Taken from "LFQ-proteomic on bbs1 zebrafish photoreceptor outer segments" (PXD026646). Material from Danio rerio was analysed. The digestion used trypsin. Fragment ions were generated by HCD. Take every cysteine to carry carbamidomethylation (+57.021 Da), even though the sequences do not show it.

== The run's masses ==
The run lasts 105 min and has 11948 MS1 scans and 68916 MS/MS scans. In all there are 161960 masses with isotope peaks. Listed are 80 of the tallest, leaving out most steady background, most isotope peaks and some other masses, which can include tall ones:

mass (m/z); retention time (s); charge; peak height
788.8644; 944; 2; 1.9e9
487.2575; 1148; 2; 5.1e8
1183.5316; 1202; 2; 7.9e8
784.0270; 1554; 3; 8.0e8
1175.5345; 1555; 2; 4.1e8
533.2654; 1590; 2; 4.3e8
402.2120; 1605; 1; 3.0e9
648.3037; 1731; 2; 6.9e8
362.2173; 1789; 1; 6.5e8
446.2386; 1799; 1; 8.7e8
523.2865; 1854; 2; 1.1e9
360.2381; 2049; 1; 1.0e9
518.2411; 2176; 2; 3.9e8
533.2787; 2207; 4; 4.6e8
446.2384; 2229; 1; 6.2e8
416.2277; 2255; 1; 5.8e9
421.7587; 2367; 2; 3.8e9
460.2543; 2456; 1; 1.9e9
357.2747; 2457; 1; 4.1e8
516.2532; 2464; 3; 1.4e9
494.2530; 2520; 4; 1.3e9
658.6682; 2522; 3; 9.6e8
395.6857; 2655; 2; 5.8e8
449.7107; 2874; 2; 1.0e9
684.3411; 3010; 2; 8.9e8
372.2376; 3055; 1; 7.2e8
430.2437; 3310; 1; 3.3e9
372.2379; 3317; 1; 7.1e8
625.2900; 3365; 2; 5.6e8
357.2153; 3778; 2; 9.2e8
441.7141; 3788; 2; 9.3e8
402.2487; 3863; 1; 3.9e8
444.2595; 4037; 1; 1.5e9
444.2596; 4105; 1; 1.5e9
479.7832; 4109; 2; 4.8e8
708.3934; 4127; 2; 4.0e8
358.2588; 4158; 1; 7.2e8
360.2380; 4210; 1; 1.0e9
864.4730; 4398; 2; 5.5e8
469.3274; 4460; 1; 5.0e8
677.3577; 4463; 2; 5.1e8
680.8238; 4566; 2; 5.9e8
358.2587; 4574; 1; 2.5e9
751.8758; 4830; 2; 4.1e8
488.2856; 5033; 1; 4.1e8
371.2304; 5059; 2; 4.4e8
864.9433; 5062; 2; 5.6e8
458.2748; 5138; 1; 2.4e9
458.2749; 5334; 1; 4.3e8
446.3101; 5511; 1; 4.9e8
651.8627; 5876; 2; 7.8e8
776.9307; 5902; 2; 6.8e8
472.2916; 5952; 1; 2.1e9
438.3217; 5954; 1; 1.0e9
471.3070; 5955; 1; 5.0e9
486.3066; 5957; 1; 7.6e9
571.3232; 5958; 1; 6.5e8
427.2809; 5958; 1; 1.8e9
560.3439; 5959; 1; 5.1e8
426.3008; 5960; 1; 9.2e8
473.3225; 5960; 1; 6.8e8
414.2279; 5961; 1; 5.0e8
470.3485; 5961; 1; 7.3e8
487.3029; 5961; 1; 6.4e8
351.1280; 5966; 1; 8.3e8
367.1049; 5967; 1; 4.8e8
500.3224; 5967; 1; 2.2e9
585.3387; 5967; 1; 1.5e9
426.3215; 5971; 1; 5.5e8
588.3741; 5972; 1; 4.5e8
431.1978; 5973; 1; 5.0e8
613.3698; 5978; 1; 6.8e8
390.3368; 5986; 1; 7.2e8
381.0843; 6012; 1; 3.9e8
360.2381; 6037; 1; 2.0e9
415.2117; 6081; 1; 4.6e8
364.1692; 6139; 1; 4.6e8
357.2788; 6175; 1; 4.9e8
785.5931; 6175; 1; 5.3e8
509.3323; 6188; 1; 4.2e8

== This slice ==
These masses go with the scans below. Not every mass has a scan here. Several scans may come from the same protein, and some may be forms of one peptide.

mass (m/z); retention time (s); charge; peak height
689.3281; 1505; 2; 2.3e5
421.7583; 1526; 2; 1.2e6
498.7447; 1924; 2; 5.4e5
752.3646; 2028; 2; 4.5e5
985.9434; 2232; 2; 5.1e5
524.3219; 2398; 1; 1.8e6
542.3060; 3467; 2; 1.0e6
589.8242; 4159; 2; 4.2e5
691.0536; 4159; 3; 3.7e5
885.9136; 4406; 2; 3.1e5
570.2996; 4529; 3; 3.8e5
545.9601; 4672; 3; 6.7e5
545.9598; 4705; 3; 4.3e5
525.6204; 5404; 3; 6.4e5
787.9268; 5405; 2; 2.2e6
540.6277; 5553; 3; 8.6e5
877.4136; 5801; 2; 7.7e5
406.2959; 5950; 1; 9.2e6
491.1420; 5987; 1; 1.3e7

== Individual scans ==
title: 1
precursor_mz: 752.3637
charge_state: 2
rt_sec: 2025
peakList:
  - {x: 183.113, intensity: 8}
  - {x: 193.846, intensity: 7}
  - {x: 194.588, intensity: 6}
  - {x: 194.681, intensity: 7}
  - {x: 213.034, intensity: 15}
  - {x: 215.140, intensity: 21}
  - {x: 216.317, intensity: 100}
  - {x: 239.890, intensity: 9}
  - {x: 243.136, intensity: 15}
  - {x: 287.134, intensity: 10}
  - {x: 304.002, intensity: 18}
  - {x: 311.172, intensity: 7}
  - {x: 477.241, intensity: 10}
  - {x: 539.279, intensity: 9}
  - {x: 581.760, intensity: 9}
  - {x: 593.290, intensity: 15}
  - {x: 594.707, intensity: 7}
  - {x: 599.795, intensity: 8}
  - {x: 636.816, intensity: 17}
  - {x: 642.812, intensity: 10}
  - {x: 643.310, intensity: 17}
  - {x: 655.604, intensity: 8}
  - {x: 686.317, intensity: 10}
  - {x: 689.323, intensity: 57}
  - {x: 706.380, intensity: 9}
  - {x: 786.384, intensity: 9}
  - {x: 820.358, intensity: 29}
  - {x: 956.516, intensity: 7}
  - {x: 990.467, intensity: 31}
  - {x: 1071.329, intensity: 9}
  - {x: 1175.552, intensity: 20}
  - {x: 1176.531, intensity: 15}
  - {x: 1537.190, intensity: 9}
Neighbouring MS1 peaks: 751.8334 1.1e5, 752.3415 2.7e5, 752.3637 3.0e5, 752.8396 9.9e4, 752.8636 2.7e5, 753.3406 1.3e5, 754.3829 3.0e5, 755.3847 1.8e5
Proposed peptide: VTQGQGLMPDNTSR
Conf.: 0.90
Protein: S-(hydroxymethyl)glutathione dehydrogenase (adh5, Q6NXA6)
Fragment matches:
y6 689.323
y9 990.467
y7 820.358
y11 1175.552
y12-H2O²⁺ 643.310
internal TQG 287.134
y4 477.241
b2-H2O 183.113
b3-H2O 311.172

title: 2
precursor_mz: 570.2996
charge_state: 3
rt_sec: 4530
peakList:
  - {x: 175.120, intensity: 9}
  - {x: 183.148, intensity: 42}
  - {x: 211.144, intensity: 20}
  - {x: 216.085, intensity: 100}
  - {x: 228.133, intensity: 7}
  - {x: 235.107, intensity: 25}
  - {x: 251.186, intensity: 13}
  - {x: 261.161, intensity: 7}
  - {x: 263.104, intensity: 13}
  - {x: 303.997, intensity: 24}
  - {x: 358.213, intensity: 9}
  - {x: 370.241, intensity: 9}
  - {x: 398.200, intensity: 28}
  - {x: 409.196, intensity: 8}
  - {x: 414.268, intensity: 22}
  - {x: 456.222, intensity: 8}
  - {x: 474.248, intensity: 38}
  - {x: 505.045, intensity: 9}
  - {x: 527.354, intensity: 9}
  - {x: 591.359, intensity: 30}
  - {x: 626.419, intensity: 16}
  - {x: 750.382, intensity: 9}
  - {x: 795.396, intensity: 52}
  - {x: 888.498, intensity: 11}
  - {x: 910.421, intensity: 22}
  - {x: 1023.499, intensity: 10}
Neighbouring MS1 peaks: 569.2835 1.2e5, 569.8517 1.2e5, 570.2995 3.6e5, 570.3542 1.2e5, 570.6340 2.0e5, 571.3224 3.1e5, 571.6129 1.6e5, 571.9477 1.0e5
Proposed peptide: none found

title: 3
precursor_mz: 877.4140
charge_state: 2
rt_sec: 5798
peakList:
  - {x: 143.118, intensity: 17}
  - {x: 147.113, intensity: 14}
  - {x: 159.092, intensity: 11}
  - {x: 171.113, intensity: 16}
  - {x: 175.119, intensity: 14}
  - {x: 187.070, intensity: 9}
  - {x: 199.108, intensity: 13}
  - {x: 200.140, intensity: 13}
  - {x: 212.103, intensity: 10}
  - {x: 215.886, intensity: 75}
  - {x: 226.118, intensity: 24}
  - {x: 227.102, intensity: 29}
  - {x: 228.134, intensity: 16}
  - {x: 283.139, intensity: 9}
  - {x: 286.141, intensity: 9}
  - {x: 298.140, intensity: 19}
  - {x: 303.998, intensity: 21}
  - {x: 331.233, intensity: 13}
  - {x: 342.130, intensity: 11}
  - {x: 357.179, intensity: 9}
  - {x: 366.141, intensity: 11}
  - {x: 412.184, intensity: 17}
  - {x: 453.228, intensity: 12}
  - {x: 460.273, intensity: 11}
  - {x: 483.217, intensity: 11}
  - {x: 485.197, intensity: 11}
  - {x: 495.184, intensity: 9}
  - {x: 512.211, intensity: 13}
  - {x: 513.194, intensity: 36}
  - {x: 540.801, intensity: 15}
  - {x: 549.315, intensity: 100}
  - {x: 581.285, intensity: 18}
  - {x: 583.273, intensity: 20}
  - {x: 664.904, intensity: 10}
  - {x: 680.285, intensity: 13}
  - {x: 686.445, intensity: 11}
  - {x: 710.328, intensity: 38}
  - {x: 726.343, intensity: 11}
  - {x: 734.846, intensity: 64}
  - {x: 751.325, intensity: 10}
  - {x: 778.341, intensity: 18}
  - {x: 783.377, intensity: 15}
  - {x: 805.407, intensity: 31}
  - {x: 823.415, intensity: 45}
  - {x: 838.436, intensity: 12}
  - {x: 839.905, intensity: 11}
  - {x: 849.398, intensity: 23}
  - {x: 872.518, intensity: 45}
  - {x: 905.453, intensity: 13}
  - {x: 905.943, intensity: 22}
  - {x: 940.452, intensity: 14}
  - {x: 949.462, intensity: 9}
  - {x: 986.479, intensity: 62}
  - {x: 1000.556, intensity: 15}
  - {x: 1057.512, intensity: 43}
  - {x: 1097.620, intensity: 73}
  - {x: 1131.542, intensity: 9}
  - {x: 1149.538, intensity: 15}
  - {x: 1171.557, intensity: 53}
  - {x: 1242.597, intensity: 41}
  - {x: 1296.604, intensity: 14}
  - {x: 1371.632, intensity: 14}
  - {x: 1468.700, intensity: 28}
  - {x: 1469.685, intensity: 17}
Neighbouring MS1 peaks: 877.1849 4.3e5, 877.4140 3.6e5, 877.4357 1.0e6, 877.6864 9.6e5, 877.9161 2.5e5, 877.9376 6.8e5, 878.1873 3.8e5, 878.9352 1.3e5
Proposed peptide: GLDPEANAYIEQMFR
Conf.: 0.99
Protein: Guanylyl cyclase-activating protein 1 (guca1aa, A0A8N7UZP3)
Fragment matches:
y12²⁺ 734.846
y7 986.479
y9 1171.557
y6 823.415
y8 1057.512
y10 1242.597
y5 710.328
y6-H2O 805.407
y12 1468.700
b6 583.273
internal PEA 298.140
y4 581.285
internal PEAN 412.184
a2 143.118
b2 171.113
y11 1371.632
y1 175.119
b7-NH3 680.285
y3 453.228
y12-NH3²⁺ 726.343
internal PEANA 483.217
y14-H2O²⁺ 839.905
internal DPE 342.130
b8-NH3 751.325
b3 286.141

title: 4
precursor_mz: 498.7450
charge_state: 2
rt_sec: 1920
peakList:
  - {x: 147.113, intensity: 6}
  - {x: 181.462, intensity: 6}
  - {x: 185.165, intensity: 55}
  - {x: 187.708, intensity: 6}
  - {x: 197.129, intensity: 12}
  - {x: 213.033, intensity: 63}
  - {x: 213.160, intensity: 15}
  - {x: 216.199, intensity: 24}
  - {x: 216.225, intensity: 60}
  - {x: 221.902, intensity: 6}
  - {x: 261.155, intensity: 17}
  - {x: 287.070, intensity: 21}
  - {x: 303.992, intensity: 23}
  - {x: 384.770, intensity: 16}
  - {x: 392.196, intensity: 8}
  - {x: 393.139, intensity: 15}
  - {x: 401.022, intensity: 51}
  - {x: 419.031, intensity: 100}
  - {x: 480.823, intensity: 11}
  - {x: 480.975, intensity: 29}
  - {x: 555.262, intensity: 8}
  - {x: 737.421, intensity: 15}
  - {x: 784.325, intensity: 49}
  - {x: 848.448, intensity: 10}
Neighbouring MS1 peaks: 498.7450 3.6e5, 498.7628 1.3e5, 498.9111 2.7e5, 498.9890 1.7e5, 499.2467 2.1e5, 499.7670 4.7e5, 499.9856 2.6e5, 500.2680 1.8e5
Proposed peptide: LVNDYMNK
Conf.: 0.99
Protein: S-(hydroxymethyl)glutathione dehydrogenase (adh5, Q6NXA6)
Fragment matches:
a2 185.165
y6 784.325
y2 261.155
b2 213.160
internal NDY 393.139
y4 555.262
y3 392.196
y1 147.113

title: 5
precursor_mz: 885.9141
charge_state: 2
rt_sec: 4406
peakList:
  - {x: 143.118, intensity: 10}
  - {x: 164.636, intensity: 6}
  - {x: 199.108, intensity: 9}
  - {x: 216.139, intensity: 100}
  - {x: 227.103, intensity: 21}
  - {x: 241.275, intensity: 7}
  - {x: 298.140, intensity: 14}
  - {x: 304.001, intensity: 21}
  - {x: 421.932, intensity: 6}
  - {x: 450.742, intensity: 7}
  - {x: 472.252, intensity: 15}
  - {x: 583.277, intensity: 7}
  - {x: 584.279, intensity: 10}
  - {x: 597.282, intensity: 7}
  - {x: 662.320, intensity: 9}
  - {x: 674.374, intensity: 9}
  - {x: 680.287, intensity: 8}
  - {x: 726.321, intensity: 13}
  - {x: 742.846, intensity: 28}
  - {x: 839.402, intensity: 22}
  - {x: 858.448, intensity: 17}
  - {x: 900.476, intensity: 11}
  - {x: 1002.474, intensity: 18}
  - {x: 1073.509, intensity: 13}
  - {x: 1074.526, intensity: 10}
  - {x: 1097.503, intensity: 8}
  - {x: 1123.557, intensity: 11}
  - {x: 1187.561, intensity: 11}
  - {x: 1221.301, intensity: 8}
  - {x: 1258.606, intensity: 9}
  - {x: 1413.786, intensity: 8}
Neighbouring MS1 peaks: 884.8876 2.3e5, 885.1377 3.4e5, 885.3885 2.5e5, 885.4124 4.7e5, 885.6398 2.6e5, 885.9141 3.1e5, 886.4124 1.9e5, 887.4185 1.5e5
Proposed peptide: GLDPEANAYIEQM(+15.99)FR at M+1
Conf.: 0.99
Protein: Guanylyl cyclase-activating protein 1 (guca1aa, A0A8N7UZP3)
Fragment matches:
y12²⁺ 742.846
y6 839.402
y7 1002.474
internal PEA 298.140
y8 1073.509
y5 726.321
y9 1187.561
y9-CH4SO 1123.557
b6 13C 584.279
a2 143.118
y10 1258.606
b7-NH3 680.287
b6 583.277
y4 597.282

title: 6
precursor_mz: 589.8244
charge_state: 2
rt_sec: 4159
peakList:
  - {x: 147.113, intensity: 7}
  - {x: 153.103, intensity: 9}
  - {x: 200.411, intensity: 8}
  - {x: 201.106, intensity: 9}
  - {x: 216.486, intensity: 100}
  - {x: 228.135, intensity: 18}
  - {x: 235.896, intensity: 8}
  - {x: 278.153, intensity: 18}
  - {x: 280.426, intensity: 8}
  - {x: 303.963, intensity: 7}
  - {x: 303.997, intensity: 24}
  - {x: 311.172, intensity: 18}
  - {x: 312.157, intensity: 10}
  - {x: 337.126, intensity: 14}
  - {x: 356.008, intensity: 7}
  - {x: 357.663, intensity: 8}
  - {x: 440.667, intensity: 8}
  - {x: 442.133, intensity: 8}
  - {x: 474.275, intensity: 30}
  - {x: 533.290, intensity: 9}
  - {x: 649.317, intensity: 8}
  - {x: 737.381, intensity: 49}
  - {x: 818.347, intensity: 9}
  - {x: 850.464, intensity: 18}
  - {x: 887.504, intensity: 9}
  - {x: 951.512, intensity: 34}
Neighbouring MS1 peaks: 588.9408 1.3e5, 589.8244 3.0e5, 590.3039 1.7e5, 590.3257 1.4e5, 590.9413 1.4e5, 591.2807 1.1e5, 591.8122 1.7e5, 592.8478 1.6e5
Proposed peptide: INTIGFTLGDK
Conf.: 0.99
Protein: Complex I intermediate-associated protein 30, mitochondrial isoform X1 (ndufaf1, A0AC58H0Y7)
Fragment matches:
y7 737.381
y9 951.512
y8 850.464
b3-H2O 311.172
b2 228.135
b3-NH3 312.157
y5 533.290
y1 147.113

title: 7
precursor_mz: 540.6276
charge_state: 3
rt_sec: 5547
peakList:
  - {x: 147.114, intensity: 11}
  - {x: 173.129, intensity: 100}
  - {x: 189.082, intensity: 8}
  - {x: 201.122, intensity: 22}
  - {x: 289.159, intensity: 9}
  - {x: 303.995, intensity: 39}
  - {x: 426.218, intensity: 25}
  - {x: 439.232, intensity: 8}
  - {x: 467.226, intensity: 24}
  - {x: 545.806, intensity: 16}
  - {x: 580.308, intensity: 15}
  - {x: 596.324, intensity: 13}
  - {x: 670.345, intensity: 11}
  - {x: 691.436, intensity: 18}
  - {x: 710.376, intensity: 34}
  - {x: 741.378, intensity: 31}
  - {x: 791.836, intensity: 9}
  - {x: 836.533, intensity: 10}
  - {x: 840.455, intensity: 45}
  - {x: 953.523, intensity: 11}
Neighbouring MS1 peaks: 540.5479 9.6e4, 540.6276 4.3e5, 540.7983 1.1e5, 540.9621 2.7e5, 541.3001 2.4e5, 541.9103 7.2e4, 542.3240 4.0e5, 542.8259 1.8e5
Proposed peptide: SLDLTHIVAMIHNR
Conf.: 0.99
Protein: Guanylyl cyclase-activating protein 1 (guca1aa, A0A8N7UZP3)
Fragment matches:
a2 173.129
y7 840.455
y12²⁺ 710.376
y6 741.378
y3 426.218
internal DLTH 467.226
b2 201.122
y9²⁺ 545.806
y10²⁺ 596.324
y8 953.523
y5 670.345
y2 289.159

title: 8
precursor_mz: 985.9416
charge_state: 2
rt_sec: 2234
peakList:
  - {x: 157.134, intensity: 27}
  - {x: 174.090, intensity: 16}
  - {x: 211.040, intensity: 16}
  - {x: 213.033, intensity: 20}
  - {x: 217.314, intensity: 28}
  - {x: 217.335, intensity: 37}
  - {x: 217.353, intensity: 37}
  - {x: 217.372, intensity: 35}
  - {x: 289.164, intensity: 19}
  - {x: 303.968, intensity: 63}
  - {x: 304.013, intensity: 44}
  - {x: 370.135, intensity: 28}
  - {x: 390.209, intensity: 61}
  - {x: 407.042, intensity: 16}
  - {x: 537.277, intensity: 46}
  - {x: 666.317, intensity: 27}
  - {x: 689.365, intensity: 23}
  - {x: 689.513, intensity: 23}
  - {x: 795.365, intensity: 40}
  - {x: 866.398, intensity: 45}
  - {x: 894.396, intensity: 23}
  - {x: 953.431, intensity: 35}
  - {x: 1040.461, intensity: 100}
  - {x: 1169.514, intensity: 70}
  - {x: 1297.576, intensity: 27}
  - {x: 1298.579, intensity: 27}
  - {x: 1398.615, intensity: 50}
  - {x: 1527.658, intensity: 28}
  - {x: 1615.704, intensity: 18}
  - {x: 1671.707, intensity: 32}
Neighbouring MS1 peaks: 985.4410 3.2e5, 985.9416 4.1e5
Proposed peptide: AINGSETQESSAEEFTNR at M+1
Conf.: 0.99
Protein: Guanylyl cyclase-activating protein 1 (guca1aa, A0A8N7UZP3)
Fragment matches:
y9 1040.461
y10 1169.514
y3 390.209
y12 1398.615
y4 537.277
y7 866.398
y6 795.365
y8 953.431
y15 1671.707
y13 1527.658
y5 666.317
a2 157.134
y11 13C 1298.579
y11 1297.576
y2 289.164

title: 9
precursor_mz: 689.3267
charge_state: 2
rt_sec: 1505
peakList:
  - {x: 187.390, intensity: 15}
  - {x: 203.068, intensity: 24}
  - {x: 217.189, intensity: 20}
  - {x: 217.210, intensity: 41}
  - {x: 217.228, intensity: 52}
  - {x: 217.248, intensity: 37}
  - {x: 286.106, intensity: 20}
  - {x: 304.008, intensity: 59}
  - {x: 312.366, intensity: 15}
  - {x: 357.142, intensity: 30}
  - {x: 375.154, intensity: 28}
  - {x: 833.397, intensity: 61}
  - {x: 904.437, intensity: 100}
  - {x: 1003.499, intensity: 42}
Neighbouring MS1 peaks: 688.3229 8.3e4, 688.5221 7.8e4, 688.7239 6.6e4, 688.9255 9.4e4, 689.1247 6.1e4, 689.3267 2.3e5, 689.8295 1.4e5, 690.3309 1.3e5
Proposed peptide: SDTAVAGANEVSEK
Conf.: 0.90
Protein: Gamma1b-synuclein (sncga, Q568R9)
Fragment matches:
y9 904.437
y8 833.397
y10 1003.499
b4-H2O 357.142
b4 375.154
b2 203.068
b3-H2O 286.106

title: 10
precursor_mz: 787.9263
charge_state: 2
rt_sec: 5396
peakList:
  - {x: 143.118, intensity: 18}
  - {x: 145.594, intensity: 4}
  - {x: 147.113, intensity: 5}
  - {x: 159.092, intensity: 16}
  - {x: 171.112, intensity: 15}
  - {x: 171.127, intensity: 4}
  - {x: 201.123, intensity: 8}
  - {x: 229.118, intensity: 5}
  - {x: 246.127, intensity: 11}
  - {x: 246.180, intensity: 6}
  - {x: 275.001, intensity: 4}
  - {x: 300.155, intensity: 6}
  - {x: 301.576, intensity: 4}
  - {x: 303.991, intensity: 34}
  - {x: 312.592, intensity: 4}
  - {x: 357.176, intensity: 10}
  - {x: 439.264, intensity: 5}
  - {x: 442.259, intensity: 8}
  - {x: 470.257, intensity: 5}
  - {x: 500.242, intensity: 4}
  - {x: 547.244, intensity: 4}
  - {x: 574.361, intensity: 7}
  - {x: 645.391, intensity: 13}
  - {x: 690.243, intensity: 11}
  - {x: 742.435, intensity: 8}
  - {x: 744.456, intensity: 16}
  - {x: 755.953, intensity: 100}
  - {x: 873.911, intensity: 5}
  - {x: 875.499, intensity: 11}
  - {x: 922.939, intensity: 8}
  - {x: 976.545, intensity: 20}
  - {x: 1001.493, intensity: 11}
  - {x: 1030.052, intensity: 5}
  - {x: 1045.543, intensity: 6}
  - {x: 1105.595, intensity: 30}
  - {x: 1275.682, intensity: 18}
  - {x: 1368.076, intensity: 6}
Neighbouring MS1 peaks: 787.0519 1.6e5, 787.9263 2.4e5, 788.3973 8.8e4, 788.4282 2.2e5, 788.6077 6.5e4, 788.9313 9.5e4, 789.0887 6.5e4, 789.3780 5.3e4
Proposed peptide: AVEGLETMVASAGLVK
Conf.: 0.99
Protein: Gamma1b-synuclein (sncga, Q568R9)
Fragment matches:
y11 1105.595
y10 976.545
y13 1275.682
a2 143.118
y8 744.456
b2 171.112
y7 645.391
b10 1001.493
y9 875.499
b4 357.176
internal VE-CO 201.123
y6 574.361
y2 246.180
b3 300.155
y1 147.113
b5 470.257
internal VE 229.118

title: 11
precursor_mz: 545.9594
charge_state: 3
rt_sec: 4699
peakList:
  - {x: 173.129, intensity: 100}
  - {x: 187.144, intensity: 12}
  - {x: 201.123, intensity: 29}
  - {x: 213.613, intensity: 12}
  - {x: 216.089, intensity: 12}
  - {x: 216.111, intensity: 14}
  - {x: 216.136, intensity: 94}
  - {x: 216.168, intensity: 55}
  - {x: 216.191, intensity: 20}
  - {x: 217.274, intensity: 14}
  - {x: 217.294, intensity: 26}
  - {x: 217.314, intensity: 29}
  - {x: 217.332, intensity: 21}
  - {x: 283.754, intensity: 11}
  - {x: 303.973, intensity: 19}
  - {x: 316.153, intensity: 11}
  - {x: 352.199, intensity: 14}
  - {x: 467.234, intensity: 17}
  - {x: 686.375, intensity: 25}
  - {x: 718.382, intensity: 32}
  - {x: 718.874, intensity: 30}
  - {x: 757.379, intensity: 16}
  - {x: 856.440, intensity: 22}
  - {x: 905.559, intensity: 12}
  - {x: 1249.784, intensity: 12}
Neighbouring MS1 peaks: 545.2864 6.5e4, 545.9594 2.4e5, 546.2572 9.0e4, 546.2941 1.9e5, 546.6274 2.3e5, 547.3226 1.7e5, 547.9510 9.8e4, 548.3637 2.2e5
Compared with scan 7, the neutral mass is about 16.00 Da heavier. The peaks in common include that scan's b2. Moved by the same mass, divided by the ion's charge: scan 7's y6 to 757.379, y7 to 856.440, y12²⁺ to 718.382.
Proposed peptide: SLDLTHIVAM(+15.99)IHNR
Conf.: 0.90
Protein: Guanylyl cyclase-activating protein 1 (guca1aa, A0A8N7UZP3)
Fragment matches:
a2 173.129
y12²⁺ 718.382
b2 201.123
y12-CH4SO²⁺ 686.375
y7 856.440
y6 757.379
internal LTH 352.199
y3²⁺ 213.613
b3 316.153

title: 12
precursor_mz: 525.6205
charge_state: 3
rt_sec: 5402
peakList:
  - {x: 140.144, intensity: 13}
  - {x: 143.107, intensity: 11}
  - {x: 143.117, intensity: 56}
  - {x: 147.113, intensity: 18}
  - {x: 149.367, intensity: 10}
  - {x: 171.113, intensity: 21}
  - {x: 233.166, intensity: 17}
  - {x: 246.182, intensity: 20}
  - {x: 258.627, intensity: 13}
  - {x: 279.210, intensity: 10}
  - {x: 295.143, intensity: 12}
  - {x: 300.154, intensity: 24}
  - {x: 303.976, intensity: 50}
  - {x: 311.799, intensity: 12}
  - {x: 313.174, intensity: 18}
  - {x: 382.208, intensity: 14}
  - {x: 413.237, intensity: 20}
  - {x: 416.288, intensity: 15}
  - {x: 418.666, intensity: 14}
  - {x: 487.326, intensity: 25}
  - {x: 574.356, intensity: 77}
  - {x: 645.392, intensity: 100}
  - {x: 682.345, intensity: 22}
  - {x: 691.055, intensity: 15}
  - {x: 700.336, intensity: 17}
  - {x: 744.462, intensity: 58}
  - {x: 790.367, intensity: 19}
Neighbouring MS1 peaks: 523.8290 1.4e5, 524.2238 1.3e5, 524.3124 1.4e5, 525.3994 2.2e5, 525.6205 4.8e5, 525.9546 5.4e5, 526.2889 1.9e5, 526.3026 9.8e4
Same neutral mass as scan 10, in a different charge state and at about the same time. Recurring here: scan 10's b2, b3, y1, y2, y6, y7 and y8.
Proposed peptide: AVEGLETMVASAGLVK
Conf.: 0.99
Protein: Gamma1b-synuclein (sncga, Q568R9)
Fragment matches:
y7 645.392
y6 574.356
y8 744.462
a2 143.117
y5 487.326
b3 300.154
b7-H2O 682.345
b2 171.113
y2 246.182
y1 147.113
y4 416.288

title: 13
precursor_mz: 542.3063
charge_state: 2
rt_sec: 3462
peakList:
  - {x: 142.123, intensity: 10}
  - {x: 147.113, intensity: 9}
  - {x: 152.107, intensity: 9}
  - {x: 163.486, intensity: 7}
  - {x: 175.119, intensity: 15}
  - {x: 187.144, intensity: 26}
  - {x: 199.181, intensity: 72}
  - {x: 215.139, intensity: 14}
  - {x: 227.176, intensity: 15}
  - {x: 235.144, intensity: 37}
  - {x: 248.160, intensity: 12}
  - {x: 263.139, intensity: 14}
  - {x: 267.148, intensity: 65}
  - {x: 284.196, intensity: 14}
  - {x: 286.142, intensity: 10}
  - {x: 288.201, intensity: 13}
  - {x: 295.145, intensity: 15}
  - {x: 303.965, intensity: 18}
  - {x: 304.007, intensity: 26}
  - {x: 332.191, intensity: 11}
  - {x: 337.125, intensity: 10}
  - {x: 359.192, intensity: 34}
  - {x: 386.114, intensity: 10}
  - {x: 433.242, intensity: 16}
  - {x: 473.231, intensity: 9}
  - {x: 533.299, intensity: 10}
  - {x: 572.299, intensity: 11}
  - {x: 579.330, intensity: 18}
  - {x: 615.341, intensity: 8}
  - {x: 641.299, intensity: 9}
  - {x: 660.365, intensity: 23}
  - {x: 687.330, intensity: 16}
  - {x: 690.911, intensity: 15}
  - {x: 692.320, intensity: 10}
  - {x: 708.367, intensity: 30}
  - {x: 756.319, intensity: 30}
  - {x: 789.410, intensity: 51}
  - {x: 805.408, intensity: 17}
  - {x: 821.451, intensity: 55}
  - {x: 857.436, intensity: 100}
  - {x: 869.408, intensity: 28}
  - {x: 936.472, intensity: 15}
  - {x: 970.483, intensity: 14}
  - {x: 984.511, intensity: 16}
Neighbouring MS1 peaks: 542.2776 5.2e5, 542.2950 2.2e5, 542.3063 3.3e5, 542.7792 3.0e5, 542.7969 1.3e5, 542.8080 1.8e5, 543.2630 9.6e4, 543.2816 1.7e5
Proposed peptide: IIGIDVNPDK
Conf.: 0.99
Protein: S-(hydroxymethyl)glutathione dehydrogenase (adh5, Q6NXA6)
Fragment matches:
y8 857.436
a2 199.181
y3 359.192
y6 687.330
b2 227.176
b3 284.196
y5 572.299
internal GID 286.142
prec-H2O²⁺ 533.299
y1 147.113
y4 473.231
Looks chimeric with: FFENLTGAGK/2 at m/z 542.28, with b2 295.145, y4 332.191, y5 433.242, y7 660.365, y8 789.410, y9 936.472

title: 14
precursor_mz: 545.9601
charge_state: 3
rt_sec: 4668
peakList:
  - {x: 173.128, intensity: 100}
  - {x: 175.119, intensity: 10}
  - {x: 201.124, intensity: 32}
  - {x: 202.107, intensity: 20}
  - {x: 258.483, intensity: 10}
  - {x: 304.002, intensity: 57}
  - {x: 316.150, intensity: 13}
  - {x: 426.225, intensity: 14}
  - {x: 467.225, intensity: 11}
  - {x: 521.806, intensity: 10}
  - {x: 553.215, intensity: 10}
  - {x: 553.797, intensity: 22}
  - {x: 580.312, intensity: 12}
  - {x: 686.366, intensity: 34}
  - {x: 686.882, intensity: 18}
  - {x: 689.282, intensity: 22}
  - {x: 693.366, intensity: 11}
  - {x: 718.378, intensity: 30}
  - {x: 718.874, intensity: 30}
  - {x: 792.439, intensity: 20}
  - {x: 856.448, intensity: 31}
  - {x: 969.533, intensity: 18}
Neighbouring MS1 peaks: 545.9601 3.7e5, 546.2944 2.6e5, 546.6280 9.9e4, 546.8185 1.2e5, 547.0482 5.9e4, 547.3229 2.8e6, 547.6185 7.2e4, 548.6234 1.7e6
Same precursor as scan 11. Recurring here: that scan's b2, b3, y7 and y12²⁺.
Proposed peptide: SLDLTHIVAM(+15.99)IHNR
Conf.: 0.99
Protein: Guanylyl cyclase-activating protein 1 (guca1aa, A0A8N7UZP3)
Fragment matches:
a2 173.128
b2 201.124
y7 856.448
y12²⁺ 13C 718.874
y12²⁺ 718.378
y9²⁺ 553.797
y8 969.533
y3 426.225
b3 316.150
internal DLTH 467.225
y1 175.119

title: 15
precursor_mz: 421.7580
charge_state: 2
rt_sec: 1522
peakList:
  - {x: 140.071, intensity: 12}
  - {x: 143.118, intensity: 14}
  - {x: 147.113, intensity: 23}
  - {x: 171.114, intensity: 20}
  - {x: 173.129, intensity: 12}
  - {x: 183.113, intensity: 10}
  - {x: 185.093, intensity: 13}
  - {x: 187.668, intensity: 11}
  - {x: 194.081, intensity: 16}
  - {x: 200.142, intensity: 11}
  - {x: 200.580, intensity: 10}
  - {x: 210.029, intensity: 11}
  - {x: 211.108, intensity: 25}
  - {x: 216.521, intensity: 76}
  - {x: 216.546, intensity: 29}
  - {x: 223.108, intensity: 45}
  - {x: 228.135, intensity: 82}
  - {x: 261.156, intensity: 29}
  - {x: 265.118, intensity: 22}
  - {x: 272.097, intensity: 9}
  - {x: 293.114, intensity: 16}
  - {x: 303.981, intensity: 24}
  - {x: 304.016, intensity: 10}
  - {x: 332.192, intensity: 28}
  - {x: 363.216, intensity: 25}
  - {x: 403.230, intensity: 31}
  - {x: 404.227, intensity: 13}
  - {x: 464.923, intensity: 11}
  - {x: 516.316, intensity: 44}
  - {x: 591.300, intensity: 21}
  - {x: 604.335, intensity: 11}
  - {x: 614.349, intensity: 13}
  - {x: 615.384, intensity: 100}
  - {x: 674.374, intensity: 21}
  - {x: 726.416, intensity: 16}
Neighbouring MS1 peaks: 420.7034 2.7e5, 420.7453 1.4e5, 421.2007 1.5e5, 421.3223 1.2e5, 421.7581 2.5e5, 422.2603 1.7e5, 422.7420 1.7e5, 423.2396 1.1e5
Proposed peptide: VQVIAANK
Conf.: 0.99
Protein: Large ribosomal subunit protein eL20 (rpl18a, Q7ZWJ4)
Fragment matches:
y6 615.384
b2 228.135
y5 516.316
y4 403.230
y2 261.156
y3 332.192
b2-NH3 211.108
y1 147.113
y7-NH3 726.416
a2 200.142

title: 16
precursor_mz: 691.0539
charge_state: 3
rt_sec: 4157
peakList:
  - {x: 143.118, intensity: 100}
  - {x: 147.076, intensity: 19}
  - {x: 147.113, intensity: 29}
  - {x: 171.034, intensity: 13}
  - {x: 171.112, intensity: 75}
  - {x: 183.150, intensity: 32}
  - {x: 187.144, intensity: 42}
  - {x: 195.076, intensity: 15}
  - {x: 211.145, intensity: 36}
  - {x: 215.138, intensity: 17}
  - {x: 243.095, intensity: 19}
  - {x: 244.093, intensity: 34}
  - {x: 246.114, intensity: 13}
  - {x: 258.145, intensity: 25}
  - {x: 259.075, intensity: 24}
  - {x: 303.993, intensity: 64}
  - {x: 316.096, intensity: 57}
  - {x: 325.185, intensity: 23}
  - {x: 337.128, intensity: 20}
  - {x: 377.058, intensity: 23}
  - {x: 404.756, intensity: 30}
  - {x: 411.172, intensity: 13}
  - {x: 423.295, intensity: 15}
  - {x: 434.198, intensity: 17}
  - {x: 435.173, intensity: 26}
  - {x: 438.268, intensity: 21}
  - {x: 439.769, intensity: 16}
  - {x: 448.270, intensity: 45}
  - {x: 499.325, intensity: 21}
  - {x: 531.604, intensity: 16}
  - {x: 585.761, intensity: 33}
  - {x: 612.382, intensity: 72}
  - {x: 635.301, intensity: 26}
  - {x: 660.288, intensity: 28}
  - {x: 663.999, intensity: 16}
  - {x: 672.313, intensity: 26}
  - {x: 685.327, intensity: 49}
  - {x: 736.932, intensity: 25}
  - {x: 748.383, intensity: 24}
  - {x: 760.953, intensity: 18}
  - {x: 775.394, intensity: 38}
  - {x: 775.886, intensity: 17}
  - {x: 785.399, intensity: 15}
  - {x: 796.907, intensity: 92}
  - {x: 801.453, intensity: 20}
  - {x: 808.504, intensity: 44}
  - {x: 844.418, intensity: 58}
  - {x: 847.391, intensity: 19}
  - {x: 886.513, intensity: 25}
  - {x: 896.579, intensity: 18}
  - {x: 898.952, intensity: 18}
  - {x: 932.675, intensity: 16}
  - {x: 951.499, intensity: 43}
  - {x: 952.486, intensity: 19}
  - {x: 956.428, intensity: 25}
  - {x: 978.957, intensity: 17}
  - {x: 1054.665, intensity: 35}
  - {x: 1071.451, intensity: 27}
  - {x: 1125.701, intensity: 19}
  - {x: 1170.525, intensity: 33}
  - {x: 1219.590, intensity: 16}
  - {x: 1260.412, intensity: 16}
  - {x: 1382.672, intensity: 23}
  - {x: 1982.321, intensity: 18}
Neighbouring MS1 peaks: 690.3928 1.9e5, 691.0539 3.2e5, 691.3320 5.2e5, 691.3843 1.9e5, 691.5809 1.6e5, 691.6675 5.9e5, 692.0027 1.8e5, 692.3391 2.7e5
Proposed peptide: AVEGLETM(+15.99)VASAGLVKPGVVK
Conf.: 0.99
Protein: Gamma1b-synuclein (sncga, Q568R9)
Fragment matches:
a2 143.118
b2 171.112
y11 1054.665
y1 147.113
y15²⁺ 736.932
y18²⁺ 886.513
internal VAS 258.145
y5 499.325
y16²⁺ 801.453
y12 1125.701
b8 847.391

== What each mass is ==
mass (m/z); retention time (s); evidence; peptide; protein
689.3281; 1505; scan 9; SDTAVAGANEVSEK; sncga
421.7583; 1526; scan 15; VQVIAANK; rpl18a
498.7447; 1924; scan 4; LVNDYMNK; adh5
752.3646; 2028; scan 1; VTQGQGLMPDNTSR; adh5
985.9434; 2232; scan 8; AINGSETQESSAEEFTNR at M+1; guca1aa
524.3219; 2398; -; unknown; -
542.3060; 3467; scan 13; IIGIDVNPDK; adh5
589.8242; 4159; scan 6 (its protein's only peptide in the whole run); INTIGFTLGDK; ndufaf1 (rests on one peptide)
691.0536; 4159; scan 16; AVEGLETM(+15.99)VASAGLVKPGVVK; sncga
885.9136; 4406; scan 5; GLDPEANAYIEQM(+15.99)FR at M+1; guca1aa
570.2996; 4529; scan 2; unknown; -
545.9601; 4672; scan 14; SLDLTHIVAM(+15.99)IHNR; guca1aa
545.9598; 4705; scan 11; SLDLTHIVAM(+15.99)IHNR; guca1aa
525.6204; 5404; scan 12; AVEGLETMVASAGLVK; sncga
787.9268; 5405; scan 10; AVEGLETMVASAGLVK; sncga
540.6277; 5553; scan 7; SLDLTHIVAMIHNR; guca1aa
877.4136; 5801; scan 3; GLDPEANAYIEQMFR; guca1aa
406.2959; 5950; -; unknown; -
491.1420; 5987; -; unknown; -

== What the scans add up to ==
- Scans 1, 4 and 13: 3 peptides of S-(hydroxymethyl)glutathione dehydrogenase (adh5, Q6NXA6). These scans cover residues 118-131, 221-230 and 333-340 of its 376 residues.
- Scans 3, 5, 7, 8, 11 and 14: 3 peptides of Guanylyl cyclase-activating protein 1 (guca1aa, A0A8N7UZP3). These scans cover residues 46-60, 120-137 and 172-185 of its 189 residues.
- Scans 9, 10, 12 and 16: 3 peptides of Gamma1b-synuclein (sncga, Q568R9). These scans cover residues 67-101 of its 111 residues.